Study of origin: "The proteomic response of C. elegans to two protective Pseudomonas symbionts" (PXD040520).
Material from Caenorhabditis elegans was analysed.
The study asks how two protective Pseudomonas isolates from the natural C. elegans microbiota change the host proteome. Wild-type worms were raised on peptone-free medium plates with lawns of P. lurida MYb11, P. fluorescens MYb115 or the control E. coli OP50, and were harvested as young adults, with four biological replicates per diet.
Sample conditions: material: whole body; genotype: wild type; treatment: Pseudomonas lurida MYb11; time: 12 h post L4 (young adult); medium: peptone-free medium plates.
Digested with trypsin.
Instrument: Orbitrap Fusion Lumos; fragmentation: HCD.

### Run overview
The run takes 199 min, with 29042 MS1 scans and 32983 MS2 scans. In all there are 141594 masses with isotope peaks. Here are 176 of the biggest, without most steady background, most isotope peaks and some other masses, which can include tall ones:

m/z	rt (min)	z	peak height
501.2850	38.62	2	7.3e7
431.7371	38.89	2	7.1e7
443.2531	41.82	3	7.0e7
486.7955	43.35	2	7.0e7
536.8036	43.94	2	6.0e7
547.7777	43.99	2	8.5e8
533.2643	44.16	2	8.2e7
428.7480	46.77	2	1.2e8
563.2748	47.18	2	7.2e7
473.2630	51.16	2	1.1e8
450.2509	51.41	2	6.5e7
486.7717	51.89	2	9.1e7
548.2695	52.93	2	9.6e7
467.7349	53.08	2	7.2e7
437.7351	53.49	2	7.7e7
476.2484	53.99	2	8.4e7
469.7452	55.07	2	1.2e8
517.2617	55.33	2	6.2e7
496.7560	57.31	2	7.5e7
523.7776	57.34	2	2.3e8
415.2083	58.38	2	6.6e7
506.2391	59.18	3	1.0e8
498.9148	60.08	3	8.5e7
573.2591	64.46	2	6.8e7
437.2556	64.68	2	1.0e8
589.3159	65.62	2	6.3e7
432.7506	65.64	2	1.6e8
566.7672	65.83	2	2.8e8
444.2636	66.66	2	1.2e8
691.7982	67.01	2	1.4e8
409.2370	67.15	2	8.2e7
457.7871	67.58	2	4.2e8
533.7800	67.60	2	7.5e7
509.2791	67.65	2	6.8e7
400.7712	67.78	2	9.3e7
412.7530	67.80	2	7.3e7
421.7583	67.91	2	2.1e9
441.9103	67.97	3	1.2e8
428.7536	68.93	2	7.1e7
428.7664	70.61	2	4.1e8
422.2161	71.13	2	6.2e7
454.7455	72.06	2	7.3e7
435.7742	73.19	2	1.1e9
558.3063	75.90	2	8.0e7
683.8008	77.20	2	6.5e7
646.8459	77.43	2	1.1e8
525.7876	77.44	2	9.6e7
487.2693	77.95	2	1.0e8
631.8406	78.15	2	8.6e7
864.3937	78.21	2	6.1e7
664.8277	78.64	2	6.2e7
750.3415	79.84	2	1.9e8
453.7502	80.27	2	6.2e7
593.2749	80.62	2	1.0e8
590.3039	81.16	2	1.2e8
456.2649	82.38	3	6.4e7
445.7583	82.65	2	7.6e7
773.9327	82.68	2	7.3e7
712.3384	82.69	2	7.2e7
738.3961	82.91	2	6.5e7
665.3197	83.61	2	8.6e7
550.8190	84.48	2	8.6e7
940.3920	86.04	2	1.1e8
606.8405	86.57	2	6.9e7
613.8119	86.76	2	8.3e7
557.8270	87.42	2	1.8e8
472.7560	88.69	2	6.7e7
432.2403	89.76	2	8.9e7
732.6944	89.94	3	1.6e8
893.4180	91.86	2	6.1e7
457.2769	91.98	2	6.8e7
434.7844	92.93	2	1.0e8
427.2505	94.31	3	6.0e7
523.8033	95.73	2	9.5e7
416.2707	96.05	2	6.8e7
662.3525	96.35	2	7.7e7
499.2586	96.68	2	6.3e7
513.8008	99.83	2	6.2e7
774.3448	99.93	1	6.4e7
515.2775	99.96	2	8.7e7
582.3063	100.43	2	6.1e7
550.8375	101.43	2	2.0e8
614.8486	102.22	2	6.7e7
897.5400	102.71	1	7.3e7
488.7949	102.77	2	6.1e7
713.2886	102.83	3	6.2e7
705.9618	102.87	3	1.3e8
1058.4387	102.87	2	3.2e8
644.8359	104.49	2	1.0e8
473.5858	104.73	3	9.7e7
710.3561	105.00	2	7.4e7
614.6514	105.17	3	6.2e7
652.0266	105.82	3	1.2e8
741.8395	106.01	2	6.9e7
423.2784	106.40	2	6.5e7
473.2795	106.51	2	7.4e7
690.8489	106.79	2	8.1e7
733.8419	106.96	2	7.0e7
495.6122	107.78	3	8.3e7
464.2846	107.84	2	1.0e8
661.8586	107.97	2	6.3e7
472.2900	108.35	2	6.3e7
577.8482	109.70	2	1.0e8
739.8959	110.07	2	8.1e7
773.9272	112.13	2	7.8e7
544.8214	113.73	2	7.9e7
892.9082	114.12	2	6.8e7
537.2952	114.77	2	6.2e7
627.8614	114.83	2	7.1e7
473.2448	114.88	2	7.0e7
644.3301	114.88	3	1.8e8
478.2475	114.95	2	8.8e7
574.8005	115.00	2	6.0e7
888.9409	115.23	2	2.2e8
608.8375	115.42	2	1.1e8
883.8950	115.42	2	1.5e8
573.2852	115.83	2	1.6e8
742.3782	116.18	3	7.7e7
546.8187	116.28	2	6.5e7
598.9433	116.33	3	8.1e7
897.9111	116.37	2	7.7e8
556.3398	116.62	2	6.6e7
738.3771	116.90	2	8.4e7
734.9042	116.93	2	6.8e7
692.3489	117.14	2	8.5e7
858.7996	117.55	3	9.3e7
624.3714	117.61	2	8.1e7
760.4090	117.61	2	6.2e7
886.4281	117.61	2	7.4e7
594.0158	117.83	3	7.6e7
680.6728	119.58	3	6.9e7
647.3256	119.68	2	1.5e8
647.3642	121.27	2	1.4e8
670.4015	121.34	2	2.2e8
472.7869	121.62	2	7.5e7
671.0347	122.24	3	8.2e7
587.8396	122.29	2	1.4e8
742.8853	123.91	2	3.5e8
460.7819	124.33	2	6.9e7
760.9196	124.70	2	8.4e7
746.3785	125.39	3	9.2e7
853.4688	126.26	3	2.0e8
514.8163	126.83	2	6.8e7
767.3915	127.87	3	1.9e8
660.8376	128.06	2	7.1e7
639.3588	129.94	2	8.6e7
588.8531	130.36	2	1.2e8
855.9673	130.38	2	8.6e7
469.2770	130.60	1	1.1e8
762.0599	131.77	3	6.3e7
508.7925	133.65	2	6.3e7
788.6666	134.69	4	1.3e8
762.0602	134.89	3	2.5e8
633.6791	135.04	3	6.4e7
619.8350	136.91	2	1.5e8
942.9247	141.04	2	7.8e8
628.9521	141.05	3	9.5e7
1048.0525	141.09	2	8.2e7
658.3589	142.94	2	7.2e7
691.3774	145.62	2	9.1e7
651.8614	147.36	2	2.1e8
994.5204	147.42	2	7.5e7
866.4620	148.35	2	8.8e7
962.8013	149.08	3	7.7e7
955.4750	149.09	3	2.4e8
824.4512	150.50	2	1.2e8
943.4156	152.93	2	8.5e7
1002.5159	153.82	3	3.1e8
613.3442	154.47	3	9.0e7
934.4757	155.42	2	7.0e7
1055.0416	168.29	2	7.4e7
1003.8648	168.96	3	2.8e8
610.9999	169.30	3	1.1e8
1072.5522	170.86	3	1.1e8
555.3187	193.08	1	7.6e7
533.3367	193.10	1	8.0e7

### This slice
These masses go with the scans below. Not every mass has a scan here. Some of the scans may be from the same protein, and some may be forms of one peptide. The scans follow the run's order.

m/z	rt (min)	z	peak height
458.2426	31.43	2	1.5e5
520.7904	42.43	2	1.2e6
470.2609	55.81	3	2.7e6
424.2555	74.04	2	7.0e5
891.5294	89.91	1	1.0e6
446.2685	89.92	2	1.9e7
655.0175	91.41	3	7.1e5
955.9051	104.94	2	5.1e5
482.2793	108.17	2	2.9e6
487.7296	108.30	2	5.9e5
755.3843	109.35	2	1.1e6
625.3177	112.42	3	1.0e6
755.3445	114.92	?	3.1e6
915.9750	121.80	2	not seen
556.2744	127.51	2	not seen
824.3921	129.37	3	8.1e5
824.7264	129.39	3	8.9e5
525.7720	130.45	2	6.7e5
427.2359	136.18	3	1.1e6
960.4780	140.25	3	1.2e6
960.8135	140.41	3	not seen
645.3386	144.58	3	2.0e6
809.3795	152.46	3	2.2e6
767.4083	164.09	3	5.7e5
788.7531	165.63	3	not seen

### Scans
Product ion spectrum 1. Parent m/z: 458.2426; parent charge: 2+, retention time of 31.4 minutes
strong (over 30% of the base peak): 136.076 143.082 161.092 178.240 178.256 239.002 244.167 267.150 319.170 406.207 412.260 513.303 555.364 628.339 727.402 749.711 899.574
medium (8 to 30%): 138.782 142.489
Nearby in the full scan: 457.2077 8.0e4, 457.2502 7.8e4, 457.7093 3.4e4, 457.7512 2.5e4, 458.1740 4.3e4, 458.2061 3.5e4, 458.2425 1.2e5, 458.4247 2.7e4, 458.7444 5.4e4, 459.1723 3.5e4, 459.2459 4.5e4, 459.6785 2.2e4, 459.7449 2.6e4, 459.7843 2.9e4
Interpreted peaks:
244.167,y2
412.260,y4
513.303,y5
628.339,y6
727.402,y7
406.207,y8-NH3 2+
161.092,a2
Rank 1: STVDTPAPK (99%)
From: Ribosomal L1 domain-containing protein (CELE_F53F4.11, Q20720)

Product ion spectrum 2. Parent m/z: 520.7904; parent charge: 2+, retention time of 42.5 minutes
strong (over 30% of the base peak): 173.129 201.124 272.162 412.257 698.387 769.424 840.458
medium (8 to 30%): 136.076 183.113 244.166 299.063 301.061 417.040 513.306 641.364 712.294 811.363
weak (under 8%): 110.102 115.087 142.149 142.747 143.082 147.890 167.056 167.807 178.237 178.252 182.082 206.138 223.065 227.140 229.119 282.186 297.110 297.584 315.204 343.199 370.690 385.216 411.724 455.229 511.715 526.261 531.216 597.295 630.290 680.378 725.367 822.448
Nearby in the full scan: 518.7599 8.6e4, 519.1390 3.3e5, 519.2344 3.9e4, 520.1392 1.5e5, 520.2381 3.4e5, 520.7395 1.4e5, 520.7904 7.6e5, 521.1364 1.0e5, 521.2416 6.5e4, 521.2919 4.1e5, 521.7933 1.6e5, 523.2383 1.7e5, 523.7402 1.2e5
Interpreted peaks:
244.166,y2
315.204,y3
412.257,y4
513.306,y5
641.364,y7
698.387,y8
769.424,y9
385.216,y9 2+
840.458,y10
201.124,b2
272.162,b3
343.199,b4
227.140,y2-NH3
680.378,y8-H2O
822.448,y10-H2O
411.724,y10-H2O 2+
183.113,b2-H2O
173.129,a2
115.087,internal AA-CO
143.082,internal AA
Rank 1: SLAAGGATPAPK (99%)
From: Ribosomal L1 domain-containing protein (CELE_F53F4.11, Q20720)

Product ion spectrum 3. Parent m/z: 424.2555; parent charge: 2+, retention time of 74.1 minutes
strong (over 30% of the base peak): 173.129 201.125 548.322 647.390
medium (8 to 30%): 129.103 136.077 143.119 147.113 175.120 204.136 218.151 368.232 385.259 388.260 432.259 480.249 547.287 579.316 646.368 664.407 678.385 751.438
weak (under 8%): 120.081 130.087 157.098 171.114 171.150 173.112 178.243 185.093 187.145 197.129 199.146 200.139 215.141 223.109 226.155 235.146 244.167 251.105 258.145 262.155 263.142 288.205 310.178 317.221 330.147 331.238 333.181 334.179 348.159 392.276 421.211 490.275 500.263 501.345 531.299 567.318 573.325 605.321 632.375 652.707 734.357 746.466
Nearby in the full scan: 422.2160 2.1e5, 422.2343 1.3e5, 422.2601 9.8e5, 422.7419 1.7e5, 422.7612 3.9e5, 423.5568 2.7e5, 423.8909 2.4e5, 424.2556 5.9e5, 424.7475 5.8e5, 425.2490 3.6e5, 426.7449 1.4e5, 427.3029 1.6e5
Interpreted peaks:
175.120,y1
288.205,y2
385.259,y3
548.322,y4
647.390,y5
746.466,y6
201.125,b2
368.232,y3-NH3
531.299,y4-NH3
173.129,a2
171.150,internal VV-CO
199.146,internal VV
235.146,internal VY-CO
263.142,internal VY
136.077,imm. Y
Rank 1: TVVYPLR (99%)
From: Ribosomal L1 domain-containing protein (CELE_F53F4.11, Q20720)

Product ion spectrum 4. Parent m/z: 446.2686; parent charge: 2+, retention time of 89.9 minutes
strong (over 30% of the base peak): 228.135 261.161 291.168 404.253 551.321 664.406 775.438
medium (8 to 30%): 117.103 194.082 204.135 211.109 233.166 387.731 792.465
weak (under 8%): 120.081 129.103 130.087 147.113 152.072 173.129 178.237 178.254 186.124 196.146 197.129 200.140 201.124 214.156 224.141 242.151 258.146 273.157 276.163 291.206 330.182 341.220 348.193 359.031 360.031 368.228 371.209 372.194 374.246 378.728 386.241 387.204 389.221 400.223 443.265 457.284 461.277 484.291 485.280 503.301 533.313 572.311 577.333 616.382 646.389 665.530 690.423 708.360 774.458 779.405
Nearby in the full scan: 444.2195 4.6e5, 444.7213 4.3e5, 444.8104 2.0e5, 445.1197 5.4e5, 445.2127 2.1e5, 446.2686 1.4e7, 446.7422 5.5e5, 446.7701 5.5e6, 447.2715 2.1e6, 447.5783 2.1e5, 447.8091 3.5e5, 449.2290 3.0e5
Interpreted peaks:
147.113,y1
204.135,y2
291.168,y3
404.253,y4
551.321,y5
276.163,y5 2+
664.406,y6
792.465,y7
228.135,b2
341.220,b3
129.103,y1-H2O
130.087,y1-NH3
186.124,y2-H2O
273.157,y3-H2O
386.241,y4-H2O
533.313,y5-H2O
646.389,y6-H2O
774.458,y7-H2O
775.438,y7-NH3
387.731,y7-H2O 2+
211.109,b2-NH3
200.140,a2
173.129,internal LS-CO
201.124,internal LS
214.156,internal QI-CO
233.166,internal IF-CO
242.151,internal QI
258.146,internal LSG
261.161,internal IF
330.182,internal FLS-H2O
348.193,internal FLS
374.246,internal IFL
389.221,internal QIF
461.277,internal IFLS
120.081,imm. F
Rank 1: VQIFLSGK (99%)
From: Large ribosomal subunit protein eL24 (rpl-24, O01868)

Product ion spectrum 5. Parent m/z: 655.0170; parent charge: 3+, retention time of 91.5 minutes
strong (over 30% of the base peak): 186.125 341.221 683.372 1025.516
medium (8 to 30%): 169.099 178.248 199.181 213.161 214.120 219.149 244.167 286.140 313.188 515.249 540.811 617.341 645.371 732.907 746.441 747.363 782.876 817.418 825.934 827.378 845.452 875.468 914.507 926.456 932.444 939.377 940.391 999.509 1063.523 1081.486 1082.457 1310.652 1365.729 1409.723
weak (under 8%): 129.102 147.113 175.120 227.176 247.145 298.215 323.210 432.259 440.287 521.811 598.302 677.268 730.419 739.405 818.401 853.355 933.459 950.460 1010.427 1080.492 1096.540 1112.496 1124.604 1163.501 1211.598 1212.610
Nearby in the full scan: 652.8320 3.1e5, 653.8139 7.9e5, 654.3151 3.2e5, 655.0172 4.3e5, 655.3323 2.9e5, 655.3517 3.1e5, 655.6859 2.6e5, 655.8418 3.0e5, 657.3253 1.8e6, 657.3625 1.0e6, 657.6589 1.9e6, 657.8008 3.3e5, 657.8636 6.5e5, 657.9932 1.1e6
Interpreted peaks:
147.113,y1
244.167,y2
341.221,y3
440.287,y4
1365.729,y12
683.372,y12 2+
732.907,y13 2+
825.934,y15 2+
875.468,y16 2+
214.120,b2
313.188,b3
129.102,y1-H2O
323.210,y3-H2O
817.418,y15-NH3 2+
186.125,a2
286.140,internal VAD
298.215,internal VVV
Rank 1: NVVADVPEKDEEVVVPPK (90%)
From: Ribosomal L1 domain-containing protein (CELE_F53F4.11, Q20720)

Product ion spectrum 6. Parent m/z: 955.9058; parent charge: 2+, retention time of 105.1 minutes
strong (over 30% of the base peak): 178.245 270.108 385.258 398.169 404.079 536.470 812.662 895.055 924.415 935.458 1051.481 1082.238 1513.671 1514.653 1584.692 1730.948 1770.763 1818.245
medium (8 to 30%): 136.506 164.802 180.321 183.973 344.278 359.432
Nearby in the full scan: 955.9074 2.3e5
Interpreted peaks:
385.258,y3
935.458,y7
1584.692,y13
398.169,b5
270.108,internal PGD
Rank 1: GPGDASNFDDYEEEPLR (90%)
From: Isoform a of cAMP-dependent protein kinase catalytic subunit (kin-1, P21137-2) (or a close relative)

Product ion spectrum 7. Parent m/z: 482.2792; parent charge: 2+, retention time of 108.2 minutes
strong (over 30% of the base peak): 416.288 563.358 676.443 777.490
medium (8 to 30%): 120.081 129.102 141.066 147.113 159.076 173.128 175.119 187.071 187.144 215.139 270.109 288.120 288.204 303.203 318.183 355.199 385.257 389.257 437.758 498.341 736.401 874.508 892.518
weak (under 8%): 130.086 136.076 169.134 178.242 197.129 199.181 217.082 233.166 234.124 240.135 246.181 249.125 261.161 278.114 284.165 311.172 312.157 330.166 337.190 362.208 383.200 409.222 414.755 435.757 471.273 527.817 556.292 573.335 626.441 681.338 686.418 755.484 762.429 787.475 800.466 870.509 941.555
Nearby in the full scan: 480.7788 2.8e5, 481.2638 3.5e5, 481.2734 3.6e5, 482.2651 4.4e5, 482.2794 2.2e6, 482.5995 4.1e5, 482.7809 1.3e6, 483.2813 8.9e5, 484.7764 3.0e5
Interpreted peaks:
147.113,y1
246.181,y2
303.203,y3
416.288,y4
563.358,y5
676.443,y6
777.490,y7
892.518,y8
187.071,b2
288.120,b3
129.102,y1-H2O
130.086,y1-NH3
874.508,y8-H2O
437.758,y8-H2O 2+
270.109,b3-H2O
159.076,a2
187.144,internal TL-CO
197.129,internal TL-H2O
215.139,internal TL
217.082,internal DT
233.166,internal LF-CO
261.161,internal LF
312.157,internal DTL-H2O
318.183,internal FLG
330.166,internal DTL
362.208,internal TLF
120.081,imm. F
Rank 1: ADTLFLGVK (99%)
From: PAW domain-containing protein (CELE_Y50D4B.4, A0A0K3ASH9)
Further peaks fit a co-eluting peptide: NFELADEKIPLR/3 at m/z 482.27, with y1 175.119, y2 288.204, y3 385.257, y4 498.341, y5 626.441, y6 755.484, y7 870.509

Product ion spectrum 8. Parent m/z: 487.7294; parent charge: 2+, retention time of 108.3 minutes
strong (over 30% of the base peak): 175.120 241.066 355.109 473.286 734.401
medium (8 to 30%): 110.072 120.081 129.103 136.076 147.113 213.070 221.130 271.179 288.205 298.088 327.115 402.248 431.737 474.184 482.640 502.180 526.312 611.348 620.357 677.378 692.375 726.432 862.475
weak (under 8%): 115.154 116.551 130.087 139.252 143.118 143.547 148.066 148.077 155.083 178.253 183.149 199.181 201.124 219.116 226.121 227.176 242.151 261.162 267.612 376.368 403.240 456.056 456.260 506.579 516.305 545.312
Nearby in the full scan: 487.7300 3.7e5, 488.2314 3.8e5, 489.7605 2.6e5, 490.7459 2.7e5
Interpreted peaks:
175.120,y1
288.205,y2
402.248,y3
473.286,y4
620.357,y5
677.378,y6
734.401,y7
241.066,b2
298.088,b3
355.109,b4
502.180,b5
271.179,y2-NH3
456.260,y4-NH3
213.070,a2
327.115,a4
474.184,a5
155.083,internal PG
219.116,internal FA
120.081,imm. F
Rank 1: C[Pyro-carbamidomethyl]PGGFANIR (75%)
From: Ribosomal L1 domain-containing protein (CELE_F53F4.11, Q20720), if the peptide is right

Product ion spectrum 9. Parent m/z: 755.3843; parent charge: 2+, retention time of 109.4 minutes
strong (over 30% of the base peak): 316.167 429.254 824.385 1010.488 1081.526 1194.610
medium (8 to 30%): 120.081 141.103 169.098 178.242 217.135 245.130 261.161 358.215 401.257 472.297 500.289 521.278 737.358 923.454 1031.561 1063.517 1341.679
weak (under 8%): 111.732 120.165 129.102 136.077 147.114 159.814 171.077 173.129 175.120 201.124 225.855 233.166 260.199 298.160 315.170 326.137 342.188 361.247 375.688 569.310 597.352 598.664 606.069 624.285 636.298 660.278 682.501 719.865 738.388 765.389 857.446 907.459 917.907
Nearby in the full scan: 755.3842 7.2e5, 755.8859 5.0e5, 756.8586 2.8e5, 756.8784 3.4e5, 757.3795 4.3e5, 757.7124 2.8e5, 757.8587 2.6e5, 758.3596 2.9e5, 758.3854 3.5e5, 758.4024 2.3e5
Interpreted peaks:
147.114,y1
260.199,y2
361.247,y3
521.278,y4
737.358,y6
824.385,y7
923.454,y8
1010.488,y9
1081.526,y10
1194.610,y11
1341.679,y12
719.865,y13 2+
169.098,b2
316.167,b3
429.254,b4
500.289,b5
129.102,y1-H2O
1063.517,y10-H2O
298.160,b3-H2O
569.310,b6-H2O
141.103,a2
401.257,a4
472.297,a5
217.135,internal PF-CO
233.166,internal FL-CO
245.130,internal PF
261.161,internal FL
358.215,internal PFL
120.081,imm. F
Rank 1: APFLASVSTDC[Carbamidomethyl]TIK (99%)
From: U3 small nucleolar RNA-associated protein 13 C-terminal domain-containing protein (CELE_Y53C12B.1, O18215)

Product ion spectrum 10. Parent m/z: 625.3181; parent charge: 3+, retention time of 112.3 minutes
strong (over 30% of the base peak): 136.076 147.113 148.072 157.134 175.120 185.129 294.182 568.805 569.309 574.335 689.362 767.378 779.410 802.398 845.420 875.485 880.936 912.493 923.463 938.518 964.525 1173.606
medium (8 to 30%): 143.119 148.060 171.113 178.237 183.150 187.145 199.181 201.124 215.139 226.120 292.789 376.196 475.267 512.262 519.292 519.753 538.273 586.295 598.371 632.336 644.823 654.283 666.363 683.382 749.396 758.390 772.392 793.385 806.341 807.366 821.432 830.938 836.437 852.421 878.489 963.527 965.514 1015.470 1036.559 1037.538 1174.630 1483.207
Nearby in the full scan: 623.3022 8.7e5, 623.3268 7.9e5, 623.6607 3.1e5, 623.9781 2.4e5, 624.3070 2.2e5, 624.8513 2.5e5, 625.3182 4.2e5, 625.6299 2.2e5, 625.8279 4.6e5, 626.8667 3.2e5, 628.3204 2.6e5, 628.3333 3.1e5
Interpreted peaks:
175.120,y1
376.196,y3
475.267,y4
574.335,y5
689.362,y6
852.421,y7
923.463,y8
1036.559,y9
1173.606,y10
644.823,y11 2+
758.390,y13 2+
845.420,y15 2+
880.936,y16 2+
185.129,b2
793.385,y14-NH3 2+
157.134,a2
136.076,imm. Y
Rank 1: IASSNLDHLAYDVVSNR (99%)
From: U3 small nucleolar RNA-associated protein 13 C-terminal domain-containing protein (CELE_Y53C12B.1, O18215)

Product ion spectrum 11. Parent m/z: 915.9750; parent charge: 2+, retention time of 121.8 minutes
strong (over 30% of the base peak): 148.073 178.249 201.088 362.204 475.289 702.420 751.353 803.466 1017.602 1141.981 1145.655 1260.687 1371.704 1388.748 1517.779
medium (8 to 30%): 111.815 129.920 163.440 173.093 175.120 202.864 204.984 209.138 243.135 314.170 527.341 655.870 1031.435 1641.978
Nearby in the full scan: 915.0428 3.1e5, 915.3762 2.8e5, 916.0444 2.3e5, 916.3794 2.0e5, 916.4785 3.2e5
Interpreted peaks:
362.204,y3
475.289,y4
702.420,y6
803.466,y7
1017.602,y9
1145.655,y10
1260.687,y11
1388.748,y12
1517.779,y13
201.088,b2
314.170,b3
1371.704,y12-NH3
173.093,a2
243.135,internal IE
Rank 1: EAIEQDQTLTNLLSQK (99%)
From: U3 small nucleolar RNA-associated protein 13 C-terminal domain-containing protein (CELE_Y53C12B.1, O18215)

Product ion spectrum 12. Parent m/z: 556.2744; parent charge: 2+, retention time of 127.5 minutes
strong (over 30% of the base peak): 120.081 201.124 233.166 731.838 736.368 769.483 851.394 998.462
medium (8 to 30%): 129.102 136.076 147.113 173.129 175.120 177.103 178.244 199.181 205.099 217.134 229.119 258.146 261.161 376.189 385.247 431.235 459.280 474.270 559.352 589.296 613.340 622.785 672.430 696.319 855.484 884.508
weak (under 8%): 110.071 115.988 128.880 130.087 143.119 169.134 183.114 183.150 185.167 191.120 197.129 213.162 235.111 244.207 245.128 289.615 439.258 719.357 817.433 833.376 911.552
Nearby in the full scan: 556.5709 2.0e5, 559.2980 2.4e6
Interpreted peaks:
175.120,y1
474.270,y4
589.296,y5
736.368,y6
851.394,y7
998.462,y8
261.161,b2
376.189,b3
833.376,y7-H2O
233.166,a2
120.081,imm. F
Rank 1: LFDFN[Deamidated]GLER (99%)
From: PAW domain-containing protein (CELE_Y50D4B.4, A0A0K3ASH9)

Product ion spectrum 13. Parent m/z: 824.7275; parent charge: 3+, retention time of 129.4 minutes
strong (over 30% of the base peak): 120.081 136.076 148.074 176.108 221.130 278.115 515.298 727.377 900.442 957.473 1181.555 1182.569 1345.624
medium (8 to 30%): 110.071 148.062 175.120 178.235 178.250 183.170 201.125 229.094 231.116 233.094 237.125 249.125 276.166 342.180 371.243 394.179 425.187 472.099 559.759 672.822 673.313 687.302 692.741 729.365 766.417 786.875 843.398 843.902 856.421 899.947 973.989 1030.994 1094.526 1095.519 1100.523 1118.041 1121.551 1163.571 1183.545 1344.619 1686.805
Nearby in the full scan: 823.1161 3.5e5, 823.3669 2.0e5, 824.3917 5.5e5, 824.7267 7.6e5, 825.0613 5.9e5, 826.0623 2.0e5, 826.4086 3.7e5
Interpreted peaks:
175.120,y1
371.243,y3
515.298,y5
727.377,y7
856.421,y8
957.473,y9
1094.526,y10
1181.555,y11
1344.619,y12
672.822,y12 2+
729.365,y13 2+
843.398,y15 2+
899.947,y16 2+
249.125,b2
673.313,b5
900.442,b7
1163.571,y11-H2O
231.116,b2-H2O
394.179,b3-H2O
221.130,a2
229.094,internal NN
278.115,internal YN
342.180,internal INN
425.187,internal YNF
110.071,imm. H
120.081,imm. F
136.076,imm. Y
843.902,y15 2+ isotope
1345.624,y12 isotope
Rank 1: FTYNFINNLYSHTEPDGSPVR selected as M+1 (90%)
From: PAW domain-containing protein (CELE_Y50D4B.4, A0A0K3ASH9)

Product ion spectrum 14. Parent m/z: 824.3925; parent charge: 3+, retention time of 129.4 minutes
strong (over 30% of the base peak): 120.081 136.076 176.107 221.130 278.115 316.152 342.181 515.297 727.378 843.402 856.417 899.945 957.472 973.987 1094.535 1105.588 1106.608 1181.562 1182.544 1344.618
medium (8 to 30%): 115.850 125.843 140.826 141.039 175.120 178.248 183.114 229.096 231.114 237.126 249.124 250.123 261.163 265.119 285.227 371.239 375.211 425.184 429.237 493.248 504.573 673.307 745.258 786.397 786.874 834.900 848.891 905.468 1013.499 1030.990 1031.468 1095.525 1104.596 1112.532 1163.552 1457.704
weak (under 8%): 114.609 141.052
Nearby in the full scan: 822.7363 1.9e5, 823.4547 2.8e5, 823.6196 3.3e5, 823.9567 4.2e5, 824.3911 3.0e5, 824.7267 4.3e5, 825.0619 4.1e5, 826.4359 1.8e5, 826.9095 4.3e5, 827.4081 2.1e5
Interpreted peaks:
175.120,y1
371.239,y3
515.297,y5
727.378,y7
856.417,y8
957.472,y9
1094.535,y10
1181.562,y11
1344.618,y12
1457.704,y13
843.402,y15 2+
899.945,y16 2+
249.124,b2
673.307,b5
786.397,b6
1163.552,y11-H2O
834.900,y15-NH3 2+
231.114,b2-H2O
221.130,a2
229.096,internal NN
237.126,internal TY-CO
261.163,internal FI
265.119,internal TY
278.115,internal YN
342.181,internal INN
425.184,internal YNF
120.081,imm. F
136.076,imm. Y
Rank 1: FTYNFINNLYSHTEPDGSPVR (99%)
From: PAW domain-containing protein (CELE_Y50D4B.4, A0A0K3ASH9)

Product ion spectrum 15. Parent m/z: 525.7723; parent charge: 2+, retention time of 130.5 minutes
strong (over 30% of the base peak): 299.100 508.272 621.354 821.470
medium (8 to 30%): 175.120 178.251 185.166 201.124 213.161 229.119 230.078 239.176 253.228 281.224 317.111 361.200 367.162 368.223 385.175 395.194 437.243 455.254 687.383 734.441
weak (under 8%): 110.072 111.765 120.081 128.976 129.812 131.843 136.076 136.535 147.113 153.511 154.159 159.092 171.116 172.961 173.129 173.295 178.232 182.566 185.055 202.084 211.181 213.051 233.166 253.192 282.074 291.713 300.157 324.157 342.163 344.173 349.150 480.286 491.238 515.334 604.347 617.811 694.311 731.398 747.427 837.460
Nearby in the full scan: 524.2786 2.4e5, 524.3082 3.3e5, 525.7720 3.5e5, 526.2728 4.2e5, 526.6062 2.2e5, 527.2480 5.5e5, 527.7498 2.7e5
Interpreted peaks:
175.120,y1
361.200,y2
508.272,y3
621.354,y4
734.441,y5
821.470,y6
230.078,b2
317.111,b3
344.173,y2-NH3
491.238,y3-NH3
213.051,b2-NH3
299.100,b3-H2O
202.084,a2
173.129,internal SI-CO
201.124,internal SI
120.081,imm. F
159.092,imm. W
Rank 1: DNSIIFWR (99%)
From: U3 small nucleolar RNA-associated protein 13 C-terminal domain-containing protein (CELE_Y53C12B.1, O18215)

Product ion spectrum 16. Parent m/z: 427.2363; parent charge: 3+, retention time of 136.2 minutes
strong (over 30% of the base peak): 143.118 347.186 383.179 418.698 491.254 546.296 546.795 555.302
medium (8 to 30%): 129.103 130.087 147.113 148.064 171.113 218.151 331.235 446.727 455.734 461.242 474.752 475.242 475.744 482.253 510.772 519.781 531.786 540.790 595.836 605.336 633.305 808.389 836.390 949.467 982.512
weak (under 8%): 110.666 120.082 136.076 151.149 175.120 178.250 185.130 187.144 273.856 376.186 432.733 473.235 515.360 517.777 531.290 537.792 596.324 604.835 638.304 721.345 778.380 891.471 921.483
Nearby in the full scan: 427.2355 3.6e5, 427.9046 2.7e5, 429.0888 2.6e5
Interpreted peaks:
147.113,y1
218.151,y2
331.235,y3
515.360,y5
519.781,y10 2+
555.302,y11 2+
604.835,y12 2+
171.113,b2
836.390,b9
949.467,b10
129.103,y1-H2O
130.087,y1-NH3
510.772,y10-H2O 2+
546.296,y11-H2O 2+
595.836,y12-H2O 2+
596.324,y12-NH3 2+
143.118,a2
808.389,a9
546.795,y11-H2O 2+ isotope
Rank 1: AVAGLSLDAILAK, carrying a calcium ion in place of two protons (+37.947 Da) at an undetermined site (90%)
From: Large ribosomal subunit protein eL24 (rpl-24, O01868)

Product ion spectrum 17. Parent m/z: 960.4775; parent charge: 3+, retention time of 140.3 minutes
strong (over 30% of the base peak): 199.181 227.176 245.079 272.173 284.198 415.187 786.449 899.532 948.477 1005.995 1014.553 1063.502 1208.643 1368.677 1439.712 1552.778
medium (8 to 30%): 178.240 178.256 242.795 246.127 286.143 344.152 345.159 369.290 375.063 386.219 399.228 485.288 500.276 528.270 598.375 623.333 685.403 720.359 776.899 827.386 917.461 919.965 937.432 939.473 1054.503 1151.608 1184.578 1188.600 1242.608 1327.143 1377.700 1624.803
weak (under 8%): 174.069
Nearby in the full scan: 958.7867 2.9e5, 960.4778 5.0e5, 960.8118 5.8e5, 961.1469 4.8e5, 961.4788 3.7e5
Interpreted peaks:
272.173,y2
386.219,y3
485.288,y4
598.375,y5
685.403,y6
786.449,y7
899.532,y8
1014.553,y9
1151.608,y10
1208.643,y11
1368.677,y12
1439.712,y13
720.359,y13 2+
1552.778,y14
776.899,y14 2+
919.965,y18 2+
948.477,y19 2+
1005.995,y20 2+
1063.502,y21 2+
1184.578,y23 2+
1327.143,y26 2+
227.176,b2
284.198,b3
939.473,y19-H2O 2+
1054.503,y21-H2O 2+
623.333,b6-H2O
199.181,a2
245.079,internal DE
286.143,internal GID
345.159,internal IAC[Carbamidomethyl]
399.228,internal IGID
415.187,internal GIDE
Rank 1: IIGIDEIDN[Deamidated]GGGTAIAC[Carbamidomethyl]GHDLTSIVNPR (99%)
From: PAW domain-containing protein (CELE_Y50D4B.4, A0A0K3ASH9)

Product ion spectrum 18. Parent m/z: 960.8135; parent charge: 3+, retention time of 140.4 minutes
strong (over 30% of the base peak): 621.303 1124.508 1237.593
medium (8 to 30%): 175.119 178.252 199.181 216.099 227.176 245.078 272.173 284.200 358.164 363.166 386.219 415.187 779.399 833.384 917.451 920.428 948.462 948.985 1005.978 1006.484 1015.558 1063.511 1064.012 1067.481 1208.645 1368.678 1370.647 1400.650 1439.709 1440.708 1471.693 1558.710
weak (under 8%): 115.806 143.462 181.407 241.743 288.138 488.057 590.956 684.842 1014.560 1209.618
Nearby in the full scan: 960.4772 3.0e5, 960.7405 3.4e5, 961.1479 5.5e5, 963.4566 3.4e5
Interpreted peaks:
175.119,y1
272.173,y2
386.219,y3
1014.560,y9
1208.645,y11
1368.678,y12
684.842,y12 2+
1439.709,y13
948.462,y19 2+
1005.978,y20 2+
1063.511,y21 2+
227.176,b2
284.200,b3
1440.708,b15
199.181,a2
216.099,internal GGT
358.164,internal IDE
415.187,internal GIDE
1006.484,y20 2+ isotope
1015.558,y9 isotope
1064.012,y21 2+ isotope
Rank 1: IIGIDEIDN[Deamidated]GGGTAIAC[Carbamidomethyl]GHDLTSIVNPR selected as M+1 (90%)
From: PAW domain-containing protein (CELE_Y50D4B.4, A0A0K3ASH9)

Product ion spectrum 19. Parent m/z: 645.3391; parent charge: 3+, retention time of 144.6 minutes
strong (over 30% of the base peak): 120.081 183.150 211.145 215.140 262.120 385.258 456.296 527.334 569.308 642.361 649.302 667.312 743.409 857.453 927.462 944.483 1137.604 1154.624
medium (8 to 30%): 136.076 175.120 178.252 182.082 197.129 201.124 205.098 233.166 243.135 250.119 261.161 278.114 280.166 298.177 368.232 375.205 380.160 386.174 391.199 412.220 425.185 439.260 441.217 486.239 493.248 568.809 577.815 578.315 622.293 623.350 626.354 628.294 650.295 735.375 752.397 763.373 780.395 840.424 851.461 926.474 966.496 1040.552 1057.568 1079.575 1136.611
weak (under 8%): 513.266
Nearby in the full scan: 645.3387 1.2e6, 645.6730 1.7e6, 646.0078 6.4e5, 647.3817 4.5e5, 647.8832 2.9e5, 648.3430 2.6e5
Interpreted peaks:
175.120,y1
385.258,y3
456.296,y4
527.334,y5
642.361,y6
743.409,y7
857.453,y8
944.483,y9
1057.568,y10
1154.624,y11
577.815,y11 2+
243.135,b2
667.312,b5
780.395,b6
368.232,y3-NH3
840.424,y8-NH3
926.474,y9-H2O
927.462,y9-NH3
1040.552,y10-NH3
1136.611,y11-H2O
1137.604,y11-NH3
568.809,y11-H2O 2+
486.239,b4-H2O
649.302,b5-H2O
763.373,b6-NH3
215.140,a2
752.397,a6
183.150,internal LP-CO
201.124,internal LS
211.145,internal LP
233.166,internal LF-CO
250.119,internal NY-CO
261.161,internal LF
262.120,internal FN
278.114,internal NY
280.166,internal PLS-H2O
298.177,internal PLS
375.205,internal LFN
391.199,internal NYL
412.220,internal PLSN
425.185,internal FNY
513.266,internal PLSNT
628.294,internal PLSNTD
120.081,imm. F
136.076,imm. Y
578.315,y11 2+ isotope
Rank 1: ELFNYLPLSNTDAAPIR (99%)
From: Propionyl-CoA carboxylase beta chain, mitochondrial (pccb-1, Q20676)

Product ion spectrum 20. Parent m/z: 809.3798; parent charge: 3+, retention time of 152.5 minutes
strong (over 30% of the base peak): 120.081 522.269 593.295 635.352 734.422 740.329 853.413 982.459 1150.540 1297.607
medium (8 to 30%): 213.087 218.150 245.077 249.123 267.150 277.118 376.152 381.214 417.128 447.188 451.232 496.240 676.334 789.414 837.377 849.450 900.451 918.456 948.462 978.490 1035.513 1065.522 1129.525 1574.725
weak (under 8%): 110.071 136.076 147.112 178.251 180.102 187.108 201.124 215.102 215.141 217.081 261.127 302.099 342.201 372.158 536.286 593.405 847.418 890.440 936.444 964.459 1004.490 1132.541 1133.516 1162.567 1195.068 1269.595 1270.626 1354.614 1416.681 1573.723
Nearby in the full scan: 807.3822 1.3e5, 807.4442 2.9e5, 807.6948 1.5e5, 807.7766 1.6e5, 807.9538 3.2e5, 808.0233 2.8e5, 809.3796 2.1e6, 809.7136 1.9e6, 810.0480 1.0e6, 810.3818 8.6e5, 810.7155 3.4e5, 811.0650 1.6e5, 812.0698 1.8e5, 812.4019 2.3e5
Interpreted peaks:
147.112,y1
218.150,y2
381.214,y3
496.240,y4
593.295,y5
740.329,y6
853.413,y7
982.459,y8
1129.525,y9
215.102,b2
451.232,b4
522.269,b5
635.352,b6
734.422,b7
849.450,b8
978.490,b9
1035.513,b10
1150.540,b11
1297.607,b12
1573.723,b14
201.124,y2-NH3
676.334,y6-CH4SO
789.414,y7-CH4SO
918.456,y8-CH4SO
1065.522,y9-CH4SO
187.108,a2
213.087,internal PD
217.081,internal DE-CO
245.077,internal DE
249.123,internal FE-CO
261.127,internal IM[Oxidation]
277.118,internal FE
302.099,internal DEG
376.152,internal PDY
417.128,internal DEGD
447.188,internal PDYA
110.071,imm. H
120.081,imm. F
136.076,imm. Y
1574.725,b14 isotope
Rank 1: DVVHALVDEGDFFEIM[Oxidation]PDYAK (99%)
From: Propionyl-CoA carboxylase beta chain, mitochondrial (pccb-1, Q20676)

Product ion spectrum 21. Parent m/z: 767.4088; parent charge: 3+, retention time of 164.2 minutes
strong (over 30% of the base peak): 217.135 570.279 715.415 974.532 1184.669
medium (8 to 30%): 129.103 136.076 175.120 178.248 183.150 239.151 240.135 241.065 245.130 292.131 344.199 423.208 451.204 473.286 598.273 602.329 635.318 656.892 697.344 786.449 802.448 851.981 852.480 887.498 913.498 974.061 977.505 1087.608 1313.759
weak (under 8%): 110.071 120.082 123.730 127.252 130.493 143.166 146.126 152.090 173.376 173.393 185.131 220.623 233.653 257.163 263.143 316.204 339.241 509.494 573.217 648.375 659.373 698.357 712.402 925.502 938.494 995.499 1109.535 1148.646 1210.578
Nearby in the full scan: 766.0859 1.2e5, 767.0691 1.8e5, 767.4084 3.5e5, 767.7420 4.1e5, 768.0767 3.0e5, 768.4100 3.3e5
Interpreted peaks:
175.120,y1
473.286,y4
602.329,y5
715.415,y6
786.449,y7
887.498,y8
974.532,y9
1087.608,y10
1184.669,y11
656.892,y12 2+
802.448,y14 2+
851.981,y15 2+
241.065,b2
451.204,b4
598.273,b5
697.344,b6
648.375,y12-NH3 2+
712.402,y13-NH3 2+
698.357,b12-H2O 2+
423.208,a4
570.279,a5
185.131,internal AI
217.135,internal PF-CO
245.130,internal PF
257.163,internal QK
292.131,internal YQ
339.241,internal KPI
344.199,internal PFV
635.318,internal PFVYQ
120.082,imm. F
136.076,imm. Y
852.480,y15 2+ isotope
Rank 1: C[Pyro-carbamidomethyl]PLPFVYQKPISTAIENALR (75%)
From: Ribosomal L1 domain-containing protein (CELE_F53F4.11, Q20720), if the peptide is right

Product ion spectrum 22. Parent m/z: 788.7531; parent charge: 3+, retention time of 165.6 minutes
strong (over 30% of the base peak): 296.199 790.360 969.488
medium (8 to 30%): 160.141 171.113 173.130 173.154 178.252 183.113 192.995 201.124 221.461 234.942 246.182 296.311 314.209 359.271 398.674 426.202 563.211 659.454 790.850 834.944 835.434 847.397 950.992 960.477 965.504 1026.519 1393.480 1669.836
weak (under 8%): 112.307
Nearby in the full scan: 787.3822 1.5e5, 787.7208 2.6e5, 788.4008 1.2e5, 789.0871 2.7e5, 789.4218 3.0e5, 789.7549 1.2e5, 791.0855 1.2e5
Interpreted peaks: none made
Rank 1: no reliable match

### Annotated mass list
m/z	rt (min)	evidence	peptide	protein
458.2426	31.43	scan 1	STVDTPAPK	Ribosomal L1 domain-containing protein (Q20720)
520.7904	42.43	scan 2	SLAAGGATPAPK	Ribosomal L1 domain-containing protein (Q20720)
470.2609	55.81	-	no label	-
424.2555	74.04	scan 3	TVVYPLR	Ribosomal L1 domain-containing protein (Q20720)
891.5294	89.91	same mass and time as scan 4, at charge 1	VQIFLSGK	rpl-24
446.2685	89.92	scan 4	VQIFLSGK	rpl-24
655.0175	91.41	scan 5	NVVADVPEKDEEVVVPPK	Ribosomal L1 domain-containing protein (Q20720)
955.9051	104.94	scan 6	GPGDASNFDDYEEEPLR	kin-1 (or a close relative)
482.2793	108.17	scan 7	ADTLFLGVK	PAW domain-containing protein (A0A0K3ASH9)
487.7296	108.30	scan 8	C[Pyro-carbamidomethyl]PGGFANIR (uncertain)	Ribosomal L1 domain-containing protein (Q20720), if the peptide is right
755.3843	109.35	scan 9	APFLASVSTDC[Carbamidomethyl]TIK	U3 small nucleolar RNA-associated protein 13 C-terminal domain-containing protein (O18215)
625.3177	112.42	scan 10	IASSNLDHLAYDVVSNR	U3 small nucleolar RNA-associated protein 13 C-terminal domain-containing protein (O18215)
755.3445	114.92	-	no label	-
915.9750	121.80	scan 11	EAIEQDQTLTNLLSQK	U3 small nucleolar RNA-associated protein 13 C-terminal domain-containing protein (O18215)
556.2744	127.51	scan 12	LFDFN[Deamidated]GLER	PAW domain-containing protein (A0A0K3ASH9)
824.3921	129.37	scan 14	FTYNFINNLYSHTEPDGSPVR	PAW domain-containing protein (A0A0K3ASH9)
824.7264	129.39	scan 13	FTYNFINNLYSHTEPDGSPVR selected as M+1	PAW domain-containing protein (A0A0K3ASH9)
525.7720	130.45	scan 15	DNSIIFWR	U3 small nucleolar RNA-associated protein 13 C-terminal domain-containing protein (O18215)
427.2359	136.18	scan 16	AVAGLSLDAILAK + a calcium ion in place of two protons (+37.947 Da) (site open)	rpl-24
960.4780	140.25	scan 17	IIGIDEIDN[Deamidated]GGGTAIAC[Carbamidomethyl]GHDLTSIVNPR	PAW domain-containing protein (A0A0K3ASH9)
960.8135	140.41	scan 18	IIGIDEIDN[Deamidated]GGGTAIAC[Carbamidomethyl]GHDLTSIVNPR selected as M+1	PAW domain-containing protein (A0A0K3ASH9)
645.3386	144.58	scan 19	ELFNYLPLSNTDAAPIR	pccb-1
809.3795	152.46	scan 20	DVVHALVDEGDFFEIM[Oxidation]PDYAK	pccb-1
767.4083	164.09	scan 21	C[Pyro-carbamidomethyl]PLPFVYQKPISTAIENALR (uncertain)	Ribosomal L1 domain-containing protein (Q20720), if the peptide is right
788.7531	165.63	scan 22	no label	-

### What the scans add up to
- Scans 1, 2, 3 and 5: 4 peptides of Ribosomal L1 domain-containing protein (CELE_F53F4.11, Q20720). These scans cover residues 13-30, 43-54, 67-75 and 351-357 of its 543 residues. Scans 8 and 21 may belong here too.
- Scans 4 and 16: 2 peptides of Large ribosomal subunit protein eL24 (rpl-24, O01868). These scans cover residues 28-35 and 84-96 of its 159 residues.
- Scans 7, 12, 13, 14, 17 and 18: 4 peptides of PAW domain-containing protein (CELE_Y50D4B.4, A0A0K3ASH9). These scans cover residues 201-209, 295-303, 345-372 and 640-660 of its 791 residues.
- Scans 9, 10, 11 and 15: 4 peptides of U3 small nucleolar RNA-associated protein 13 C-terminal domain-containing protein (CELE_Y53C12B.1, O18215). These scans cover residues 274-290, 382-389, 426-439 and 651-666 of its 793 residues.
- Scans 19 and 20: 2 peptides of Propionyl-CoA carboxylase beta chain, mitochondrial (pccb-1, Q20676). These scans cover residues 269-285 and 314-334 of its 536 residues.